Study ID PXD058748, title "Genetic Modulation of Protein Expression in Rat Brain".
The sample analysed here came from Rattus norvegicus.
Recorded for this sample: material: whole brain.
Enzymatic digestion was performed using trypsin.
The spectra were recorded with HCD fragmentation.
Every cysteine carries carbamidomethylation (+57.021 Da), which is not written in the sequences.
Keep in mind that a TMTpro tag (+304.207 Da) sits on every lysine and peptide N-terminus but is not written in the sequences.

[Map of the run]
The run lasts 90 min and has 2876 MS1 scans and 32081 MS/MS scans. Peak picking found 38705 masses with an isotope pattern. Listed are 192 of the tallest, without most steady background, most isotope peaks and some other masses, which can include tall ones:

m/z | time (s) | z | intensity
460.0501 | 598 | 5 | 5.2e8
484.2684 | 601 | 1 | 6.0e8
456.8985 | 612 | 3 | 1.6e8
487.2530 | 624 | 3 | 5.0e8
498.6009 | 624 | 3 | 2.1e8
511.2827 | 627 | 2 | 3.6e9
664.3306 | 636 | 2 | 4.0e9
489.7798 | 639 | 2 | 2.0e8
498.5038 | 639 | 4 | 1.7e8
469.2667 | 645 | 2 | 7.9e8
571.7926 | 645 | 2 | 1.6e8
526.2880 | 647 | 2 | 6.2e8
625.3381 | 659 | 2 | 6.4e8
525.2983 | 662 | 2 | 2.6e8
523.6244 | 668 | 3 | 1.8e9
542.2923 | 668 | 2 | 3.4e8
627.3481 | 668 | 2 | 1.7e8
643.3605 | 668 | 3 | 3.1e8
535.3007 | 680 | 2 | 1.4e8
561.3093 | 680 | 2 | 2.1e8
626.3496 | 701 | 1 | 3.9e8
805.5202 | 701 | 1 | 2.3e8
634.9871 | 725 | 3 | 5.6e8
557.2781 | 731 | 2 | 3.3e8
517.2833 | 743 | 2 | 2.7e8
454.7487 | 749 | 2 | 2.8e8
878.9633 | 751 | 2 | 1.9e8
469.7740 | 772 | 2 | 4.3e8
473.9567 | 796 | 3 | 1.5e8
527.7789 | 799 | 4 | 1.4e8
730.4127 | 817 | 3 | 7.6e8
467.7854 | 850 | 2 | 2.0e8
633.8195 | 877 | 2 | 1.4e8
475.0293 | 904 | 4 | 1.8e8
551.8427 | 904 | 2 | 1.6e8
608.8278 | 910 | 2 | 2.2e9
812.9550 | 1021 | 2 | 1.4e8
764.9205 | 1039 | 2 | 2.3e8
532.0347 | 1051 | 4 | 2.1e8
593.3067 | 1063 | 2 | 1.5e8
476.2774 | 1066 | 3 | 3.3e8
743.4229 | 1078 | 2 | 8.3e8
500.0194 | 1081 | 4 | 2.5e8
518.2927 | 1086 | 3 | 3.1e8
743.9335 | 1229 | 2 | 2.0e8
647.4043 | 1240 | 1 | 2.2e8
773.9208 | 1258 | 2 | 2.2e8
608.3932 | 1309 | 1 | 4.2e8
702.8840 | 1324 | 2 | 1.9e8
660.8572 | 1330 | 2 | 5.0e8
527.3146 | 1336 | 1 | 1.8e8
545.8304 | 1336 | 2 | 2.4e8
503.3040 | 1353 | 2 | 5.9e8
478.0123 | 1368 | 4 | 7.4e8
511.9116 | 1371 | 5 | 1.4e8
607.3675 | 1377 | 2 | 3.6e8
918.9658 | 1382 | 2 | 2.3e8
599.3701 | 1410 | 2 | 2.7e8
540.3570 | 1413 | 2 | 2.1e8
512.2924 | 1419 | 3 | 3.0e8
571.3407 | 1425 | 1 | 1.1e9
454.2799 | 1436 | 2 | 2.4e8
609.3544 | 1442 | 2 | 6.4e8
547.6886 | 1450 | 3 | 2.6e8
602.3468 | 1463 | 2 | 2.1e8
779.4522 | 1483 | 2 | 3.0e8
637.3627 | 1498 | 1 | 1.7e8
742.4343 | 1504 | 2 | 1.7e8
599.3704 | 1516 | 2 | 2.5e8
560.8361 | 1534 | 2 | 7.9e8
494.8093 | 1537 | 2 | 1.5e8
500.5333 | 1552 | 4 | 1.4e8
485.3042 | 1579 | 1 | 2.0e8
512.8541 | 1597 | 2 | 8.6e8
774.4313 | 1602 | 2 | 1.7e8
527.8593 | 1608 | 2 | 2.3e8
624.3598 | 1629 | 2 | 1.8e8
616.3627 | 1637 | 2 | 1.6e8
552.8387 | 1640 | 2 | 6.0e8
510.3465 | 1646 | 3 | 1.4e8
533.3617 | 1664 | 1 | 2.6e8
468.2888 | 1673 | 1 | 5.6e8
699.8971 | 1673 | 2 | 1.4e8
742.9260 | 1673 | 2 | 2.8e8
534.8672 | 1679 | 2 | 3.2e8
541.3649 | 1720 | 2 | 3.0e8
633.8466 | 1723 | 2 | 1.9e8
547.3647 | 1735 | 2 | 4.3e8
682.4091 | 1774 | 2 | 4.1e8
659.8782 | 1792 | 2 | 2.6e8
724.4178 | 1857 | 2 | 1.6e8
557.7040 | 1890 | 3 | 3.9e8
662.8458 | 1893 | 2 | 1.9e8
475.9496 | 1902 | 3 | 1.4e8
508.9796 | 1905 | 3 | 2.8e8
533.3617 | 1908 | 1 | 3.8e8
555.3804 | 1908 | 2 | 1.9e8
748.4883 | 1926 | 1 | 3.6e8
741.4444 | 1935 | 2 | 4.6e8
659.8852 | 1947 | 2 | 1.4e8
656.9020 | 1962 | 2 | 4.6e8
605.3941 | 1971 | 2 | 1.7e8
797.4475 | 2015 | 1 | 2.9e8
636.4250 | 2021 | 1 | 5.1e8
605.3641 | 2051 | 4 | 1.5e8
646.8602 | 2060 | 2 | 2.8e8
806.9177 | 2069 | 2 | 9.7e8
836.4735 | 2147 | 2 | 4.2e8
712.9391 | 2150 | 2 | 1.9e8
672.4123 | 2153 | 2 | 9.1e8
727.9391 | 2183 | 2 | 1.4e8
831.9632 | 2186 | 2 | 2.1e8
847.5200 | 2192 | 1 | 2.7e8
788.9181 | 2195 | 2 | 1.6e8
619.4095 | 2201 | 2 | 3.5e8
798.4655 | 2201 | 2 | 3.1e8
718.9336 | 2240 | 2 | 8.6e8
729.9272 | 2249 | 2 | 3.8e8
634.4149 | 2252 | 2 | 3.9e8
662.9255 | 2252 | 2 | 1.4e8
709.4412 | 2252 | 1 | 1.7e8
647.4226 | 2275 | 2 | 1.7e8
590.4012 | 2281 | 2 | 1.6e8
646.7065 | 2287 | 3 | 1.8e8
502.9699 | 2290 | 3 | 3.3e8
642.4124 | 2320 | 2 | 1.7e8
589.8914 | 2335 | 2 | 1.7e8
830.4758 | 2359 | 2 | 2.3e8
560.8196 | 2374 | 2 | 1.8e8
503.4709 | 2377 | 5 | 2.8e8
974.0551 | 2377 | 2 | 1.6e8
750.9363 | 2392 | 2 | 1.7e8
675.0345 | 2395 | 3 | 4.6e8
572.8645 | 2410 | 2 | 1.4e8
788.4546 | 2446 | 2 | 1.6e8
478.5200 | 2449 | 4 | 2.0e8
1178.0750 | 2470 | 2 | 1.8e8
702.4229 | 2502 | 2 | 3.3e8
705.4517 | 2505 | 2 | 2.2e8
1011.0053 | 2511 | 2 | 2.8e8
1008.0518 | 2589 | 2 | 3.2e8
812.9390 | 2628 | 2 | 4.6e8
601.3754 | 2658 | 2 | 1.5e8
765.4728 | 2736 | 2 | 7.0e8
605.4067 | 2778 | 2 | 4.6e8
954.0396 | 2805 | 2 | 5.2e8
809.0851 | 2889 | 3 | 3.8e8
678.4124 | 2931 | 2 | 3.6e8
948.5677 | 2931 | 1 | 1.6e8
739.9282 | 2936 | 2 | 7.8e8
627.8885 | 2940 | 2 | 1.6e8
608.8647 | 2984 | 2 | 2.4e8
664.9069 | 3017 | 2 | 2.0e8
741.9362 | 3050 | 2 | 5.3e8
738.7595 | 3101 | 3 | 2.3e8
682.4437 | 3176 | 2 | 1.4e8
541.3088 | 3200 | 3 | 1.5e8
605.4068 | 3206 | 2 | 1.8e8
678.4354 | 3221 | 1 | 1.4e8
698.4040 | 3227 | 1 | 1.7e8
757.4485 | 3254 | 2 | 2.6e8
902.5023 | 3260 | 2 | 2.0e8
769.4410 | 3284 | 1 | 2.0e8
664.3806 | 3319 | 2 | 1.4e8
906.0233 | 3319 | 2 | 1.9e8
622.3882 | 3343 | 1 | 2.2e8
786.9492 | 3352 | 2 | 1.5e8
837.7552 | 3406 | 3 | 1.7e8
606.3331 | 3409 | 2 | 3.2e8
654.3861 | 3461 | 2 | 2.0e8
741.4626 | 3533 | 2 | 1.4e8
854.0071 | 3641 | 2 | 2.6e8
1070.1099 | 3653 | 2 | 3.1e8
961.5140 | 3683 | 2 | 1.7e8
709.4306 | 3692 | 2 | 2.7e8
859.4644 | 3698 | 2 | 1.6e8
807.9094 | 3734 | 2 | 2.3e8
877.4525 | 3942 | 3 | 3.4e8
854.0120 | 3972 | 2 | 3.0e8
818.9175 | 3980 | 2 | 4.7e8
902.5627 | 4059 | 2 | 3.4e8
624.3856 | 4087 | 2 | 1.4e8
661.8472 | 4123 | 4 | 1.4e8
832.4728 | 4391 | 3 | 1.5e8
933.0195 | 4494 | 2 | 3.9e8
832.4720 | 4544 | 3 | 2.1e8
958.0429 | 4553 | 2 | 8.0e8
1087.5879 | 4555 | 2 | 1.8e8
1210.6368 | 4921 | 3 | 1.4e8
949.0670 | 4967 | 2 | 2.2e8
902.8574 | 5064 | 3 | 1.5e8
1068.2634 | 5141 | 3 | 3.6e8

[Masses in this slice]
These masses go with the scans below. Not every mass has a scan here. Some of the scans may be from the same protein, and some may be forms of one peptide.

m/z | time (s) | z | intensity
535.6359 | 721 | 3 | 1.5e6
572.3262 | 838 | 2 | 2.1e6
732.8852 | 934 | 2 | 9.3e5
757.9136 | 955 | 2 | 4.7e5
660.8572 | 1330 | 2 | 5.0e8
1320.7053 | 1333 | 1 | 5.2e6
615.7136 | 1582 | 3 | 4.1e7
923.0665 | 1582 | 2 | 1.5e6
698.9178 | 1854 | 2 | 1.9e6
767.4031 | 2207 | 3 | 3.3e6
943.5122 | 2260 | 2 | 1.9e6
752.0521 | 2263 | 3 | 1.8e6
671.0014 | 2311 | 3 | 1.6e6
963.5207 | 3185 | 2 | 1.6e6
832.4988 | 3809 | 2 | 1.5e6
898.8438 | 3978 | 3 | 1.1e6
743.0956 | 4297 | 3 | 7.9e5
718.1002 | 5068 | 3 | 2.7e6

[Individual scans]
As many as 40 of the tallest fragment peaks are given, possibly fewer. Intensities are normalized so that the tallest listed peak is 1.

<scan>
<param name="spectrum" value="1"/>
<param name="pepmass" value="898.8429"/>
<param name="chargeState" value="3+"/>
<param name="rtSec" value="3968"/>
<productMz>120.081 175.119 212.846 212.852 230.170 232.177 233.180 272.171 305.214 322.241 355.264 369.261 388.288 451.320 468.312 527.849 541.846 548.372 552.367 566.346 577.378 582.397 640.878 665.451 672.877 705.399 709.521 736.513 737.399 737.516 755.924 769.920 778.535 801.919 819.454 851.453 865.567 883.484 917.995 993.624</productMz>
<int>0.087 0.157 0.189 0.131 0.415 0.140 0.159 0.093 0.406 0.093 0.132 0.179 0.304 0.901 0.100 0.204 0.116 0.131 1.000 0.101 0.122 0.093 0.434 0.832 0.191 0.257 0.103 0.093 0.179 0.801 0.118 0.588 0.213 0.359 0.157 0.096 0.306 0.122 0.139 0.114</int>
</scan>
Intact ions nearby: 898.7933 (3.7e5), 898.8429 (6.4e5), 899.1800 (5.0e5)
Ions assigned: 451.320 [y(1) +K], 552.367 [y(2) +T], 665.451 [y(3) +L], 778.535 [y(4) +I], 865.567 [y(5) +S], 993.624 [y(6) +Q], 737.516 [b(1) +K], 369.261 [b(1)++], 468.312 [b(3)++ +PT], 541.846 [b(4)++ +F], 672.877 [b(6)++ +M[+15.9949]D], 737.399 [b(7)++ +E], 801.919 [b(8)++ +E], 851.453 [b(9)++ +V], 709.521 [a(1)], 120.081 [immonium F], 305.214 [intact tag]
Candidate: KPTFM[+15.9949]DEEVQSILTK - 99%
Protein: Mitochondrial ribosomal protein S22 (Mrps22, Q0D2L2)

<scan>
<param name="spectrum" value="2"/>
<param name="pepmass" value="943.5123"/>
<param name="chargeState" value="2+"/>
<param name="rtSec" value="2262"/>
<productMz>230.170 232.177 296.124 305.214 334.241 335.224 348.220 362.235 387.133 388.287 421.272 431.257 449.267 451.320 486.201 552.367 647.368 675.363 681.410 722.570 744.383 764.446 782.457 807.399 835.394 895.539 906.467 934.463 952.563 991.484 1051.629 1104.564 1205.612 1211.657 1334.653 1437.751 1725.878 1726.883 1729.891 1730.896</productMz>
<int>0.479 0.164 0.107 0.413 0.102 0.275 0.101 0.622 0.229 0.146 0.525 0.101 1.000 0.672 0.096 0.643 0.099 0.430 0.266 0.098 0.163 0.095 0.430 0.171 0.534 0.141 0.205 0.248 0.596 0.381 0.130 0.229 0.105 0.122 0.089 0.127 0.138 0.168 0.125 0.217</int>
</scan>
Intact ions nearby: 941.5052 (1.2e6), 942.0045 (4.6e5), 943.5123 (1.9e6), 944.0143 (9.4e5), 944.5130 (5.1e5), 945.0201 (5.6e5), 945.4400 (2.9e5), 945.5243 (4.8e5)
Ions assigned: 451.320 [y(1) +K], 552.367 [y(2) +T], 681.410 [y(3) +E], 782.457 [y(4) +T], 895.539 [y(5) +L], 952.563 [y(6) +G], 1051.629 [y(7) +V], 1211.657 [y(8) +C], 1437.751 [y(10) +PE], 362.235 [b(1) +G], 449.267 [b(2) +S], 675.363 [b(4) +PE], 835.394 [b(5) +C], 934.463 [b(6) +V], 991.484 [b(7) +G], 1104.564 [b(8) +L], 1205.612 [b(9) +T], 1334.653 [b(10) +E], 764.446 [y(4)-H2O], 431.257 [b(2)-H2O], 334.241 [a(1)], 421.272 [a(2)], 647.368 [a(4)], 807.399 [a(5)], 906.467 [a(6)], 387.133 [int(PEC)], 486.201 [int(PECV)], 305.214 [intact tag]
Candidate: GSPECVGLTETK - 99%
Protein: Stromal interaction molecule 2 (Stim2, A0A8I6A6S4)

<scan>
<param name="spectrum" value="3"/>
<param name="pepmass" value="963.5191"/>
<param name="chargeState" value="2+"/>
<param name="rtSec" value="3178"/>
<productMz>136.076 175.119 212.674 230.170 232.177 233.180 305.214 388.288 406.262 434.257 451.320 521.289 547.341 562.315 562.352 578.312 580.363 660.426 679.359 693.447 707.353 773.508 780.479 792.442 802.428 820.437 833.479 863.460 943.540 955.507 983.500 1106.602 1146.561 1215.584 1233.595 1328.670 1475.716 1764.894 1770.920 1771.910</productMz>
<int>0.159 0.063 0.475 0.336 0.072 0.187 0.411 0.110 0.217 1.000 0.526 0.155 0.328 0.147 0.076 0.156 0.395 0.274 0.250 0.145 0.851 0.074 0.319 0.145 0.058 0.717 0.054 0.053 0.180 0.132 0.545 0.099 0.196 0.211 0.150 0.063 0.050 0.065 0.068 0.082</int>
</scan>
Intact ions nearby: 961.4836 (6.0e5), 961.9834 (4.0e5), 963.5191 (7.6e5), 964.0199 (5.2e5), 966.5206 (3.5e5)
Ions assigned: 451.320 [y(1) +K], 580.363 [y(2) +E], 693.447 [y(3) +I], 780.479 [y(4) +S], 943.540 [y(5) +Y], 1106.602 [y(6) +Y], 434.257 [b(1) +E], 521.289 [b(2) +S], 578.312 [b(3) +G], 707.353 [b(4) +E], 820.437 [b(5) +L], 983.500 [b(6) +Y], 1146.561 [b(7) +Y], 1233.595 [b(8) +S], 1475.716 [b(10) +IE], 562.352 [y(2)-H2O], 802.428 [b(5)-H2O], 1215.584 [b(8)-H2O], 1328.670 [b(9)-H2O], 406.262 [a(1)], 679.359 [a(4)], 792.442 [a(5)], 955.507 [a(6)], 136.076 [immonium Y], 305.214 [intact tag]
Candidate: ESGELYYSIEK - 99%
Protein: TP53-binding protein 1 (Tp53bp1, F1M842)

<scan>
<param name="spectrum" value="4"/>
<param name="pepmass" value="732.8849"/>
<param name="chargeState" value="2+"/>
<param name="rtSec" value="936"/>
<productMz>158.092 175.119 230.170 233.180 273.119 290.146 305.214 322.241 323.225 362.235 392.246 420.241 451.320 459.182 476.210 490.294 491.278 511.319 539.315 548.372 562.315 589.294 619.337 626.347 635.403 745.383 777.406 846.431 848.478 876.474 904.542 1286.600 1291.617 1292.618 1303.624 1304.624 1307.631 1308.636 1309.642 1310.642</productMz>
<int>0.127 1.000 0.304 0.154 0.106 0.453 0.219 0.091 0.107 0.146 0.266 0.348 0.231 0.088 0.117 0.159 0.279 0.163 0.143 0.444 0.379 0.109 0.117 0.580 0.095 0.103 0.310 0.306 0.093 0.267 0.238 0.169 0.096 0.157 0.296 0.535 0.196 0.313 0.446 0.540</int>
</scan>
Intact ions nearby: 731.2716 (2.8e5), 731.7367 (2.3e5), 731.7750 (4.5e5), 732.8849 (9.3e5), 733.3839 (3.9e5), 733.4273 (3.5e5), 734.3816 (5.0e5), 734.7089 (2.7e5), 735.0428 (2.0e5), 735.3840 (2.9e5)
Ions assigned: 175.119 [y(1) +R], 290.146 [y(2) +D], 476.210 [y(4) +GE], 589.294 [y(5) +I], 745.383 [y(7) +GV], 846.431 [y(8) +T], 362.235 [b(1) +G], 490.294 [b(2) +Q], 619.337 [b(3) +E], 777.406 [b(5) +TG], 876.474 [b(6) +V], 158.092 [y(1)-NH3], 273.119 [y(2)-NH3], 459.182 [y(4)-NH3], 848.478 [a(6)], 305.214 [intact tag]
Candidate: GQETGVIGEDR - 99%
Protein: UBL fusion protein SDE2 (Sde2, Q5BJN8)

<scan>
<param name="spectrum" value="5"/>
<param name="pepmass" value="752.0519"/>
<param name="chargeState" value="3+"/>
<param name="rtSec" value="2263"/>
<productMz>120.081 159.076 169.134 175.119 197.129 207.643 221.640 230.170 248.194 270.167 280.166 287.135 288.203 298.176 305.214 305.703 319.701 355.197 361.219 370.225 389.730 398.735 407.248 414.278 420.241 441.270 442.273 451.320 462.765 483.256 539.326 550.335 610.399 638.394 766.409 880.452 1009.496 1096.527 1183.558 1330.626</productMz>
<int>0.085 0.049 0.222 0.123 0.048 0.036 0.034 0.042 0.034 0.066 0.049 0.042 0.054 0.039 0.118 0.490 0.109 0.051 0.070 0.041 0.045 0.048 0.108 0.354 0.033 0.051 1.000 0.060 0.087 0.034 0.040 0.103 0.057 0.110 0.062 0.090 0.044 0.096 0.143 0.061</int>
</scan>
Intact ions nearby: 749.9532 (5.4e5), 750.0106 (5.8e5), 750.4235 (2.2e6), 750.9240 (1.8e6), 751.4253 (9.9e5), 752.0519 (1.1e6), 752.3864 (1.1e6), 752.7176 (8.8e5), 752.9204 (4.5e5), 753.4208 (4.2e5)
Ions assigned: 175.119 [y(1) +R], 288.203 [y(2) +L], 550.335 [y(4) +YV], 766.409 [y(6) +SE], 880.452 [y(7) +N], 1009.496 [y(8) +E], 1096.527 [y(9) +S], 1183.558 [y(10) +S], 1330.626 [y(11) +F], 442.273 [b(1) +H], 221.640 [b(1)++], 539.326 [b(2) +P], 270.167 [b(2)++], 638.394 [b(3) +V], 319.701 [b(3)++], 370.225 [b(4)++ +T], 398.735 [b(5)++ +G], 462.765 [b(6)++ +Q], 361.219 [b(4)-H2O++], 389.730 [b(5)-H2O++], 414.278 [a(1)], 610.399 [a(3)], 159.076 [int(TG)], 169.134 [int(PV-CO)], 197.129 [int(PV)], 280.166 [int(PVT-H2O)], 287.135 [int(TGQ)], 298.176 [int(PVT)], 355.197 [int(PVTG)], 483.256 [int(PVTGQ)], 120.081 [immonium F], 305.214 [intact tag]
Candidate: HPVTGQFSSENSEYVLR - 99%
Protein: Pleckstrin homology domain containing A7 (Plekha7, A0A8I6A1V7)

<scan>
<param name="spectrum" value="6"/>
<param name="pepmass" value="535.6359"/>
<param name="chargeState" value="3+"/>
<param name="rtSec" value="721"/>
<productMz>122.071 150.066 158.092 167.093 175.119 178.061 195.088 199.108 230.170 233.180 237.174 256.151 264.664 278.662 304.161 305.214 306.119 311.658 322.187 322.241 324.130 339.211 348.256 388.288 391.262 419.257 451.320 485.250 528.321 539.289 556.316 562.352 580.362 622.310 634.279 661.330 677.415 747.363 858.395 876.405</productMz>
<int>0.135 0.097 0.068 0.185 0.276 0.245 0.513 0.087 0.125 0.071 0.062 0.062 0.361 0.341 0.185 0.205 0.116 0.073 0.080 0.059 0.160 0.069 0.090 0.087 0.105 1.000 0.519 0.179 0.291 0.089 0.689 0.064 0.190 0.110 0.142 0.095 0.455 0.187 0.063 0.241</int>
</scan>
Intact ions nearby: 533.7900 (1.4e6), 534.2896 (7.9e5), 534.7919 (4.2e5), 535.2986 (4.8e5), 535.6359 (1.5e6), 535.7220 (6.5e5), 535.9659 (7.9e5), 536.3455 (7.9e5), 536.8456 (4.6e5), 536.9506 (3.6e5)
Ions assigned: 451.320 [y(1) +K], 580.362 [y(2) +E], 677.415 [y(3) +P], 339.211 [y(3)++], 419.257 [b(1) +N], 556.316 [b(2) +H], 278.662 [b(2)++], 562.352 [y(2)-H2O], 539.289 [b(2)-NH3], 391.262 [a(1)], 528.321 [a(2)], 305.214 [intact tag]
Candidate: NHLSGDPEK - 98%
Protein: Rho GTPase activating protein 32 (Arhgap32, A0ABK0LN08)

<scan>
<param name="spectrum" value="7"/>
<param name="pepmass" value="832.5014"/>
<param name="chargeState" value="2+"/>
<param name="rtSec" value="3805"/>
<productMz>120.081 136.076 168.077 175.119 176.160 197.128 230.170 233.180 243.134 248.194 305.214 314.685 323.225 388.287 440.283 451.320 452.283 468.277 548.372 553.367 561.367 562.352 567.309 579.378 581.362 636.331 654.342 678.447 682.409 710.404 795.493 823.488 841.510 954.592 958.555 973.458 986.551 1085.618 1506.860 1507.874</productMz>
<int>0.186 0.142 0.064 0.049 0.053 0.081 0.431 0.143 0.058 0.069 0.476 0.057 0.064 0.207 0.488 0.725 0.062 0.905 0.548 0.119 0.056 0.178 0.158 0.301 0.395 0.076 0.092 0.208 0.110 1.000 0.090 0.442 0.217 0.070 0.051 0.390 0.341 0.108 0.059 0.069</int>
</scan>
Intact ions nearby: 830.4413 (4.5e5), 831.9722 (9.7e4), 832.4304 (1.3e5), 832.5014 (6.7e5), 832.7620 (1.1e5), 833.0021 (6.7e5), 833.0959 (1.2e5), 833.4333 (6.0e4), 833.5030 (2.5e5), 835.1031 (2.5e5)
Ions assigned: 451.320 [y(1) +K], 579.378 [y(2) +Q], 678.447 [y(3) +V], 841.510 [y(4) +Y], 954.592 [y(5) +I], 468.277 [b(1) +Y], 581.362 [b(2) +I], 710.404 [b(3) +E], 823.488 [b(4) +I], 986.551 [b(5) +Y], 1085.618 [b(6) +V], 561.367 [y(2)-H2O], 562.352 [y(2)-NH3], 440.283 [a(1)], 553.367 [a(2)], 682.409 [a(3)], 795.493 [a(4)], 958.555 [a(5)], 243.134 [int(IE)], 136.076 [immonium Y], 305.214 [intact tag]
Candidate: YIEIYVQK - 99%
Protein: Clathrin heavy chain 1 (Cltc, P11442)

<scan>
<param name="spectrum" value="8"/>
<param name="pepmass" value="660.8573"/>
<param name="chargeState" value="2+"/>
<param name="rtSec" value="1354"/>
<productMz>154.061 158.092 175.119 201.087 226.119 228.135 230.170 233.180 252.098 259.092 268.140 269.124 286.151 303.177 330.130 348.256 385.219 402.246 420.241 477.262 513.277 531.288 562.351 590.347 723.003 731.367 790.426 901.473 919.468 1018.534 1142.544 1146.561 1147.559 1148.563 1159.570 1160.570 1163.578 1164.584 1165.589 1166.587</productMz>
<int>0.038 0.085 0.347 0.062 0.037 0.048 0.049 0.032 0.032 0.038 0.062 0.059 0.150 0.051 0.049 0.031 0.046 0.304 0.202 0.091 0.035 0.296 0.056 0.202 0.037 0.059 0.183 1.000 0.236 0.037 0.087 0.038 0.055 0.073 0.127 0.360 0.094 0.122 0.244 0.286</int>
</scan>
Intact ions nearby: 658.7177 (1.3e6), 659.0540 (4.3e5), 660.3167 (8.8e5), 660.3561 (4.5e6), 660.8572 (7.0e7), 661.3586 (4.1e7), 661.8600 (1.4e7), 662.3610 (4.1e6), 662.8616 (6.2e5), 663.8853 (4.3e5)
Ions assigned: 175.119 [y(1) +R], 303.177 [y(2) +Q], 402.246 [y(3) +V], 531.288 [y(4) +E], 731.367 [y(6) +AE], 901.473 [y(8) +GL], 420.241 [b(1) +D], 477.262 [b(2) +G], 590.347 [b(3) +L], 790.426 [b(5) +AE], 919.468 [b(6) +E], 1018.534 [b(7) +V], 158.092 [y(1)-NH3], 286.151 [y(2)-NH3], 385.219 [y(3)-NH3], 513.277 [y(4)-H2O], 562.351 [a(3)], 201.087 [int(AE)], 228.135 [int(VQ)], 259.092 [int(EE)], 330.130 [int(AEE)]
Candidate: DGLAEEVQR - 99%
Protein: Alpha-internexin (Ina, P23565)

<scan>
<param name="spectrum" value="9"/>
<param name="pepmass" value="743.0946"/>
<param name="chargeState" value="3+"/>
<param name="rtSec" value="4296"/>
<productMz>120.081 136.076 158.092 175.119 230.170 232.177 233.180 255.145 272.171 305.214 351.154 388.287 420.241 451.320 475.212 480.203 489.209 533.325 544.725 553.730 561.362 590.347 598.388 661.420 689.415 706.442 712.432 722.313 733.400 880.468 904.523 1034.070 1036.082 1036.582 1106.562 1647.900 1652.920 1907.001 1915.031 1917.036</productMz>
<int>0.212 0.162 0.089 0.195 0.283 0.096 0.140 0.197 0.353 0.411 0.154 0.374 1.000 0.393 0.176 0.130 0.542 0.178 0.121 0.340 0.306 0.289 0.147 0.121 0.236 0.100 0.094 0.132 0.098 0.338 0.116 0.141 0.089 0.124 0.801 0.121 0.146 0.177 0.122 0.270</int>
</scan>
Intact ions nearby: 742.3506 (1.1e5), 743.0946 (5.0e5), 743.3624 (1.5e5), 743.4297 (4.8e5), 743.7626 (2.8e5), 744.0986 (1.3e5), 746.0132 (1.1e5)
Ions assigned: 175.119 [y(1) +R], 272.171 [y(2) +P], 733.400 [y(6)], 880.468 [y(7) +F], 1106.562 [y(9) +PE], 904.523 [y(13)++], 420.241 [b(1) +D], 533.325 [b(2) +I], 590.347 [b(3) +G], 689.415 [b(4) +V], 561.362 [b(5)++ +K], 158.092 [y(1)-NH3], 255.145 [y(2)-NH3], 661.420 [a(4)], 722.313 [int(PEFSFN)], 120.081 [immonium F], 305.214 [intact tag]
Candidate: DIGVKPEFSFNIPR - 99%
Protein: Ankyrin repeat domain 27 (Ankrd27, A0A8I5ZNY3)

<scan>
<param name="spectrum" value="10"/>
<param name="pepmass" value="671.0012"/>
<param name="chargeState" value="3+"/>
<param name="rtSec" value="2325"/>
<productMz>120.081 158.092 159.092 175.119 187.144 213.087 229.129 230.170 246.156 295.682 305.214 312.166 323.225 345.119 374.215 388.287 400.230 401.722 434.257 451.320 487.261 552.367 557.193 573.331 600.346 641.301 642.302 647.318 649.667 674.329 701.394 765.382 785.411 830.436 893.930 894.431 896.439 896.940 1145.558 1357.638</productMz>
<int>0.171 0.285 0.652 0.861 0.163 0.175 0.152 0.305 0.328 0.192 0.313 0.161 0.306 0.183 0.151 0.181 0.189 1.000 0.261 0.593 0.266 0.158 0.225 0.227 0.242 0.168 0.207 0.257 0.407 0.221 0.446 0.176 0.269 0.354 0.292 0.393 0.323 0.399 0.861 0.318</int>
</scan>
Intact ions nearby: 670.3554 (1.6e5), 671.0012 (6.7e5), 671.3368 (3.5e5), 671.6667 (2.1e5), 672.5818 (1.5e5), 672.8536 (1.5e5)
Ions assigned: 175.119 [y(1) +R], 246.156 [y(2) +A], 894.431 [y(8)], 434.257 [b(1) +E], 295.682 [b(2)++ +R], 401.722 [b(4)++ +PD], 674.329 [b(8)++], 158.092 [y(1)-NH3], 229.129 [y(2)-NH3], 400.230 [y(4)-CH4SO], 487.261 [y(5)-CH4SO], 600.346 [y(6)-CH4SO], 647.318 [y(6)-NH3], 701.394 [y(7)-CH4SO], 830.436 [y(8)-CH4SO], 1145.558 [y(10)-CH4SO], 1357.638 [y(12)-CH4SO], 573.331 [b(2)-NH3], 785.411 [b(4)-NH3], 649.667 [prec-CH4SO+++], 213.087 [int(PD)], 159.092 [immonium W], 305.214 [intact tag]
Candidate: ERPDWEETLSAM[+15.9949]AR - 99%
Protein: Rho GTPase activating protein 32 (Arhgap32, A0ABK0LN08)

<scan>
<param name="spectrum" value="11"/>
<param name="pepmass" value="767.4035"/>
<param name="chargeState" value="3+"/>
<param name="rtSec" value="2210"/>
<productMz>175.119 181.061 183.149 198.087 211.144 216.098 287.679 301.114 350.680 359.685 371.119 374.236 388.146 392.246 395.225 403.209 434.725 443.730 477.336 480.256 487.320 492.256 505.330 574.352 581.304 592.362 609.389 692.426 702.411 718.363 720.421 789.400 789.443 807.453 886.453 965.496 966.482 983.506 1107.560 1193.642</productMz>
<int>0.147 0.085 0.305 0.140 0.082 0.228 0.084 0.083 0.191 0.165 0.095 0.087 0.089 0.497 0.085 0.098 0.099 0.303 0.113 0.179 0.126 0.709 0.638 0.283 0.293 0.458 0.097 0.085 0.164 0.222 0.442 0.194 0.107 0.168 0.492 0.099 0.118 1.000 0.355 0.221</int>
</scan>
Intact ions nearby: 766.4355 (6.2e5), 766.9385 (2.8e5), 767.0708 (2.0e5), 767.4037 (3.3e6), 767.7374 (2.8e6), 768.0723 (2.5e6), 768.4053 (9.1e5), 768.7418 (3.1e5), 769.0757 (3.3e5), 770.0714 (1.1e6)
Ions assigned: 175.119 [y(1) +R], 480.256 [y(4) +GTF], 581.304 [y(5) +T], 718.363 [y(6) +H], 359.685 [y(6)++], 789.400 [y(7) +A], 886.453 [y(8) +P], 443.730 [y(8)++], 983.506 [y(9) +P], 492.256 [y(9)++], 1193.642 [y(11) +PL], 392.246 [b(1) +S], 505.330 [b(2) +L], 592.362 [b(3) +S], 720.421 [b(4) +Q], 807.453 [b(5) +S], 1107.560 [b(8) +QGD], 350.680 [y(6)-H2O++], 434.725 [y(8)-H2O++], 965.496 [y(9)-H2O], 966.482 [y(9)-NH3], 487.320 [b(2)-H2O], 574.352 [b(3)-H2O], 702.411 [b(4)-H2O], 789.443 [b(5)-H2O], 477.336 [a(2)], 692.426 [a(4)], 183.149 [int(PL-CO)], 198.087 [int(SQ-H2O)], 211.144 [int(PL)], 216.098 [int(SQ)], 301.114 [int(QGD)], 388.146 [int(SQGD)], 403.209 [int(PPAH)]
Candidate: SLSQSQGDPLPPAHTGTFR - 99%
Protein: Catenin delta 2 (Ctnnd2, F1M787)

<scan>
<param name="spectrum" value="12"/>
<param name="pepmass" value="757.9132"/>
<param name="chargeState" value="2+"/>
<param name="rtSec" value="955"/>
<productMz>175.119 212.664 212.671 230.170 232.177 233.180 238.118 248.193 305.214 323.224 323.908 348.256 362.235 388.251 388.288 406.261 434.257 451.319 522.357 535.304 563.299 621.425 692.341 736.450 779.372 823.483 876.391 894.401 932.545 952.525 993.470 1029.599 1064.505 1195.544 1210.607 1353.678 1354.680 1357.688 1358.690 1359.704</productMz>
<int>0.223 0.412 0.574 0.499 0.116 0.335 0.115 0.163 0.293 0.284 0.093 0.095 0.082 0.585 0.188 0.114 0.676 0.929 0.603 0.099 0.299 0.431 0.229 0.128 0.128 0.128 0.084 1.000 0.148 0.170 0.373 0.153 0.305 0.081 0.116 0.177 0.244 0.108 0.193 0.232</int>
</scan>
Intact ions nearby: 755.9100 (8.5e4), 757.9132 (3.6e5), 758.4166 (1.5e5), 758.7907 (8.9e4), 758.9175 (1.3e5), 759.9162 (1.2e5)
Ions assigned: 451.319 [y(1) +K], 522.357 [y(2) +A], 621.425 [y(3) +V], 736.450 [y(4) +D], 823.483 [y(5) +S], 952.525 [y(6) +E], 434.257 [b(1) +E], 563.299 [b(2) +E], 692.341 [b(3) +E], 779.372 [b(4) +S], 894.401 [b(5) +D], 993.470 [b(6) +V], 1064.505 [b(7) +A], 876.391 [b(5)-H2O], 406.261 [a(1)], 535.304 [a(2)], 305.214 [intact tag]
Candidate: EEESDVAK - 99%
Protein: Crystallin beta-gamma domain containing 3 (Crybg3, M0RDY6)

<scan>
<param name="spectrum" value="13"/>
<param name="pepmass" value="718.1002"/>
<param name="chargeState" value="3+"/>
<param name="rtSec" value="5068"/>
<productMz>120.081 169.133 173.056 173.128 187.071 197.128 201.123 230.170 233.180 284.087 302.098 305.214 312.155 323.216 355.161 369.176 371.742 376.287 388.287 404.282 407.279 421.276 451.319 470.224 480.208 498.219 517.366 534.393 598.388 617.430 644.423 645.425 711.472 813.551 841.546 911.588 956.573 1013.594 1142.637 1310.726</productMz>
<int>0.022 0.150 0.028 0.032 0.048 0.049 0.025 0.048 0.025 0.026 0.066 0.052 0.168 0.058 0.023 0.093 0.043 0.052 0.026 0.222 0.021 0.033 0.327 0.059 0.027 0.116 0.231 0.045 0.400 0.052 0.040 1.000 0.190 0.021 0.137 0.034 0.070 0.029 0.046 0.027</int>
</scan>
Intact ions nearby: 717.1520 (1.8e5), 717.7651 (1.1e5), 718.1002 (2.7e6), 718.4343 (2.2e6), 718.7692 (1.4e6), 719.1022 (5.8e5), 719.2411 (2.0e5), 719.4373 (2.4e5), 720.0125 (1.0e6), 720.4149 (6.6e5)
Ions assigned: 451.319 [y(1) +K], 598.388 [y(2) +F], 711.472 [y(3) +L], 911.588 [y(5) +SI], 404.282 [b(1) +V], 517.366 [b(2) +L], 645.425 [b(3) +Q], 841.546 [b(5) +PV], 956.573 [b(6) +D], 1013.594 [b(7) +G], 1142.637 [b(8) +E], 1310.726 [b(10)-H2O], 376.287 [a(1)], 617.430 [a(3)], 813.551 [a(5)], 169.133 [int(PV-CO)], 173.056 [int(DG)], 173.128 [int(SI-CO)], 187.071 [int(GE)], 197.128 [int(PV)], 201.123 [int(SI)], 284.087 [int(DGE-H2O)], 302.098 [int(DGE)], 312.155 [int(PVD)], 369.176 [int(PVDG)], 498.219 [int(PVDGE)], 120.081 [immonium F], 305.214 [intact tag]
Candidate: VLQPVDGEVSILFK - 99%
Protein: CD166 antigen (Alcam, O35112)

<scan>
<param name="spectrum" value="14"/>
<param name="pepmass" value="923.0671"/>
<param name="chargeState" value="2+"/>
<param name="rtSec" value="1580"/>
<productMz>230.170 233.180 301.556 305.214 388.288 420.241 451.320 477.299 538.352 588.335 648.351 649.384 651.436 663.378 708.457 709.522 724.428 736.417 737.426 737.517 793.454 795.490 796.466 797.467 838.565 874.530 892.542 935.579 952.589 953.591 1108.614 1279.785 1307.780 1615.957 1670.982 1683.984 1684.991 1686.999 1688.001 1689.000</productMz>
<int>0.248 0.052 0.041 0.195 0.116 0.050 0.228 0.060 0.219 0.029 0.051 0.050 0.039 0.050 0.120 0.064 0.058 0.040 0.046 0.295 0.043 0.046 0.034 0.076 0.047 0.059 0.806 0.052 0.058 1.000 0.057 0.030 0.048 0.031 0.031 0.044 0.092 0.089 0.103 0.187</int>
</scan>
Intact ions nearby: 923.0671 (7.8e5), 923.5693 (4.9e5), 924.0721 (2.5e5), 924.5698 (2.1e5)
Ions assigned: 451.320 [y(1) +K], 538.352 [y(2) +S], 651.436 [y(3) +L], 708.457 [y(4) +G], 795.490 [y(5) +S], 892.542 [y(6) +P], 1108.614 [y(8) +TD], 737.517 [b(1) +K], 838.565 [b(2) +T], 953.591 [b(3) +D], 1307.780 [b(7)], 874.530 [y(6)-H2O], 935.579 [b(3)-H2O], 709.522 [a(1)], 1279.785 [a(7)], 305.214 [intact tag]
Candidate: KTDPSGLSK - 99%
Protein: CD166 antigen (Alcam, O35112)

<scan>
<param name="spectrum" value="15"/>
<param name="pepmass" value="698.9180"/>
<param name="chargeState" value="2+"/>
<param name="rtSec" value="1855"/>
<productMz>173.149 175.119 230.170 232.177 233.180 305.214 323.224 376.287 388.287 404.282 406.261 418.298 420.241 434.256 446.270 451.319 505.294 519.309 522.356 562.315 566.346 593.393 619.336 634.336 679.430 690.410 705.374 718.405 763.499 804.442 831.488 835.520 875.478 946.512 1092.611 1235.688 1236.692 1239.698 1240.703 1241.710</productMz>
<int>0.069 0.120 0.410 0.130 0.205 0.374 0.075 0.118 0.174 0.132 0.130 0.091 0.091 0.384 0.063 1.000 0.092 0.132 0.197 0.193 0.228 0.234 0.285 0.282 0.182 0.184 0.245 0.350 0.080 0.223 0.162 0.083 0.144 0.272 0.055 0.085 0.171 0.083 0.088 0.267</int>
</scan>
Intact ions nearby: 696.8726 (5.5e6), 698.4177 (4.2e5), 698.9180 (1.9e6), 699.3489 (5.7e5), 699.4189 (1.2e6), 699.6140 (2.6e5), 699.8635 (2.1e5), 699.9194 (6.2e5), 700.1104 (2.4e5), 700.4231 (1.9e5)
Ions assigned: 451.319 [y(1) +K], 522.356 [y(2) +A], 593.393 [y(3) +A], 763.499 [y(5) +AV], 404.282 [b(1) +V], 519.309 [b(2) +D], 634.336 [b(3) +D], 705.374 [b(4) +A], 804.442 [b(5) +V], 875.478 [b(6) +A], 946.512 [b(7) +A], 376.287 [a(1)], 690.410 [prec-NH3++], 305.214 [intact tag]
Candidate: VDDAVAAK - 99%
Protein: Uncharacterized protein RGD1561492_predicted (Tmem141, A6JT91)

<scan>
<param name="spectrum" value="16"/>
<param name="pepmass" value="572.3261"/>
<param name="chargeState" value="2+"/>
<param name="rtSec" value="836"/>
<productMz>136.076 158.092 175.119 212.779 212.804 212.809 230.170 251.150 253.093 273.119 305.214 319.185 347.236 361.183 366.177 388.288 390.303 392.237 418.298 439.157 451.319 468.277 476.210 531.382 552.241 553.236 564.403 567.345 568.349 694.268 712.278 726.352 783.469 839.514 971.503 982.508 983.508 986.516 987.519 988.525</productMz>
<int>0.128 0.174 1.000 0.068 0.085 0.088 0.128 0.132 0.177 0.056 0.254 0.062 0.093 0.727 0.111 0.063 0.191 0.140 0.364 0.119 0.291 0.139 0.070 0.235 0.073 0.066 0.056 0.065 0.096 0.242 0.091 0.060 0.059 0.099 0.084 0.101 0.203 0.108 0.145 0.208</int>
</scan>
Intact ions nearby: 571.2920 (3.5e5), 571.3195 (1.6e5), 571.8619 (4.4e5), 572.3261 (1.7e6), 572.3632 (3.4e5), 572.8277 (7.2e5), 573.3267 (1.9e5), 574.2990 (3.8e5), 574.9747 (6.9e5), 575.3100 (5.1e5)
Ions assigned: 175.119 [y(1) +R], 361.183 [y(3) +AD], 476.210 [y(4) +D], 726.352 [y(6) +LH], 418.298 [b(1) +I], 531.382 [b(2) +L], 783.469 [b(4) +HD], 392.237 [b(4)++], 158.092 [y(1)-NH3], 273.119 [y(2)-NH3], 390.303 [a(1)], 251.150 [int(LH)], 253.093 [int(HD)], 366.177 [int(LHD)], 439.157 [int(HDAD)], 305.214 [intact tag]
Candidate: ILHDADR - 95%
Protein: Phosphatidylinositol 4-kinase alpha (Pi4ka, O08662)

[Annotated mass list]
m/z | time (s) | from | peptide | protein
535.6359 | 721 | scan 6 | NHLSGDPEK | Arhgap32
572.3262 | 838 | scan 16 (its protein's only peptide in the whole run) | ILHDADR | Pi4ka (rests on one peptide)
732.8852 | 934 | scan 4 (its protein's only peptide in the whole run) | GQETGVIGEDR | Sde2 (rests on one peptide)
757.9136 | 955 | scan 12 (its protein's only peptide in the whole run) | EEESDVAK | Crybg3 (rests on one peptide)
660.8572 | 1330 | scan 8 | DGLAEEVQR | Ina
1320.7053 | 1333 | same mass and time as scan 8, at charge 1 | DGLAEEVQR | Ina
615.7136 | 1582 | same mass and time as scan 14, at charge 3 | KTDPSGLSK | Alcam
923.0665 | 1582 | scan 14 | KTDPSGLSK | Alcam
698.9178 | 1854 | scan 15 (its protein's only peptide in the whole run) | VDDAVAAK | Tmem141 (rests on one peptide)
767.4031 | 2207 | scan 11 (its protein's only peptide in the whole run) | SLSQSQGDPLPPAHTGTFR | Ctnnd2 (rests on one peptide)
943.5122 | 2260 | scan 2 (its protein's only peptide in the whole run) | GSPECVGLTETK | Stim2 (rests on one peptide)
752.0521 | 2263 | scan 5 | HPVTGQFSSENSEYVLR | Plekha7
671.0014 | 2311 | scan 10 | ERPDWEETLSAM[+15.9949]AR | Arhgap32
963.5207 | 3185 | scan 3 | ESGELYYSIEK | Tp53bp1
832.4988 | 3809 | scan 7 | YIEIYVQK | Cltc
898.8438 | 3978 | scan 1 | KPTFM[+15.9949]DEEVQSILTK | Mrps22
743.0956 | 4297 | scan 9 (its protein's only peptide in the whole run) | DIGVKPEFSFNIPR | Ankrd27 (rests on one peptide)
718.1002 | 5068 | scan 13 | VLQPVDGEVSILFK | Alcam

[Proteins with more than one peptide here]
- Scans 6 and 10: 2 peptides of Rho GTPase activating protein 32 (Arhgap32, A0ABK0LN08). These scans cover residues 75-88 and 1180-1188 of its 2112 residues.
- Scans 13 and 14: 2 peptides of CD166 antigen (Alcam, O35112). These scans cover residues 176-189 and 423-431 of its 583 residues.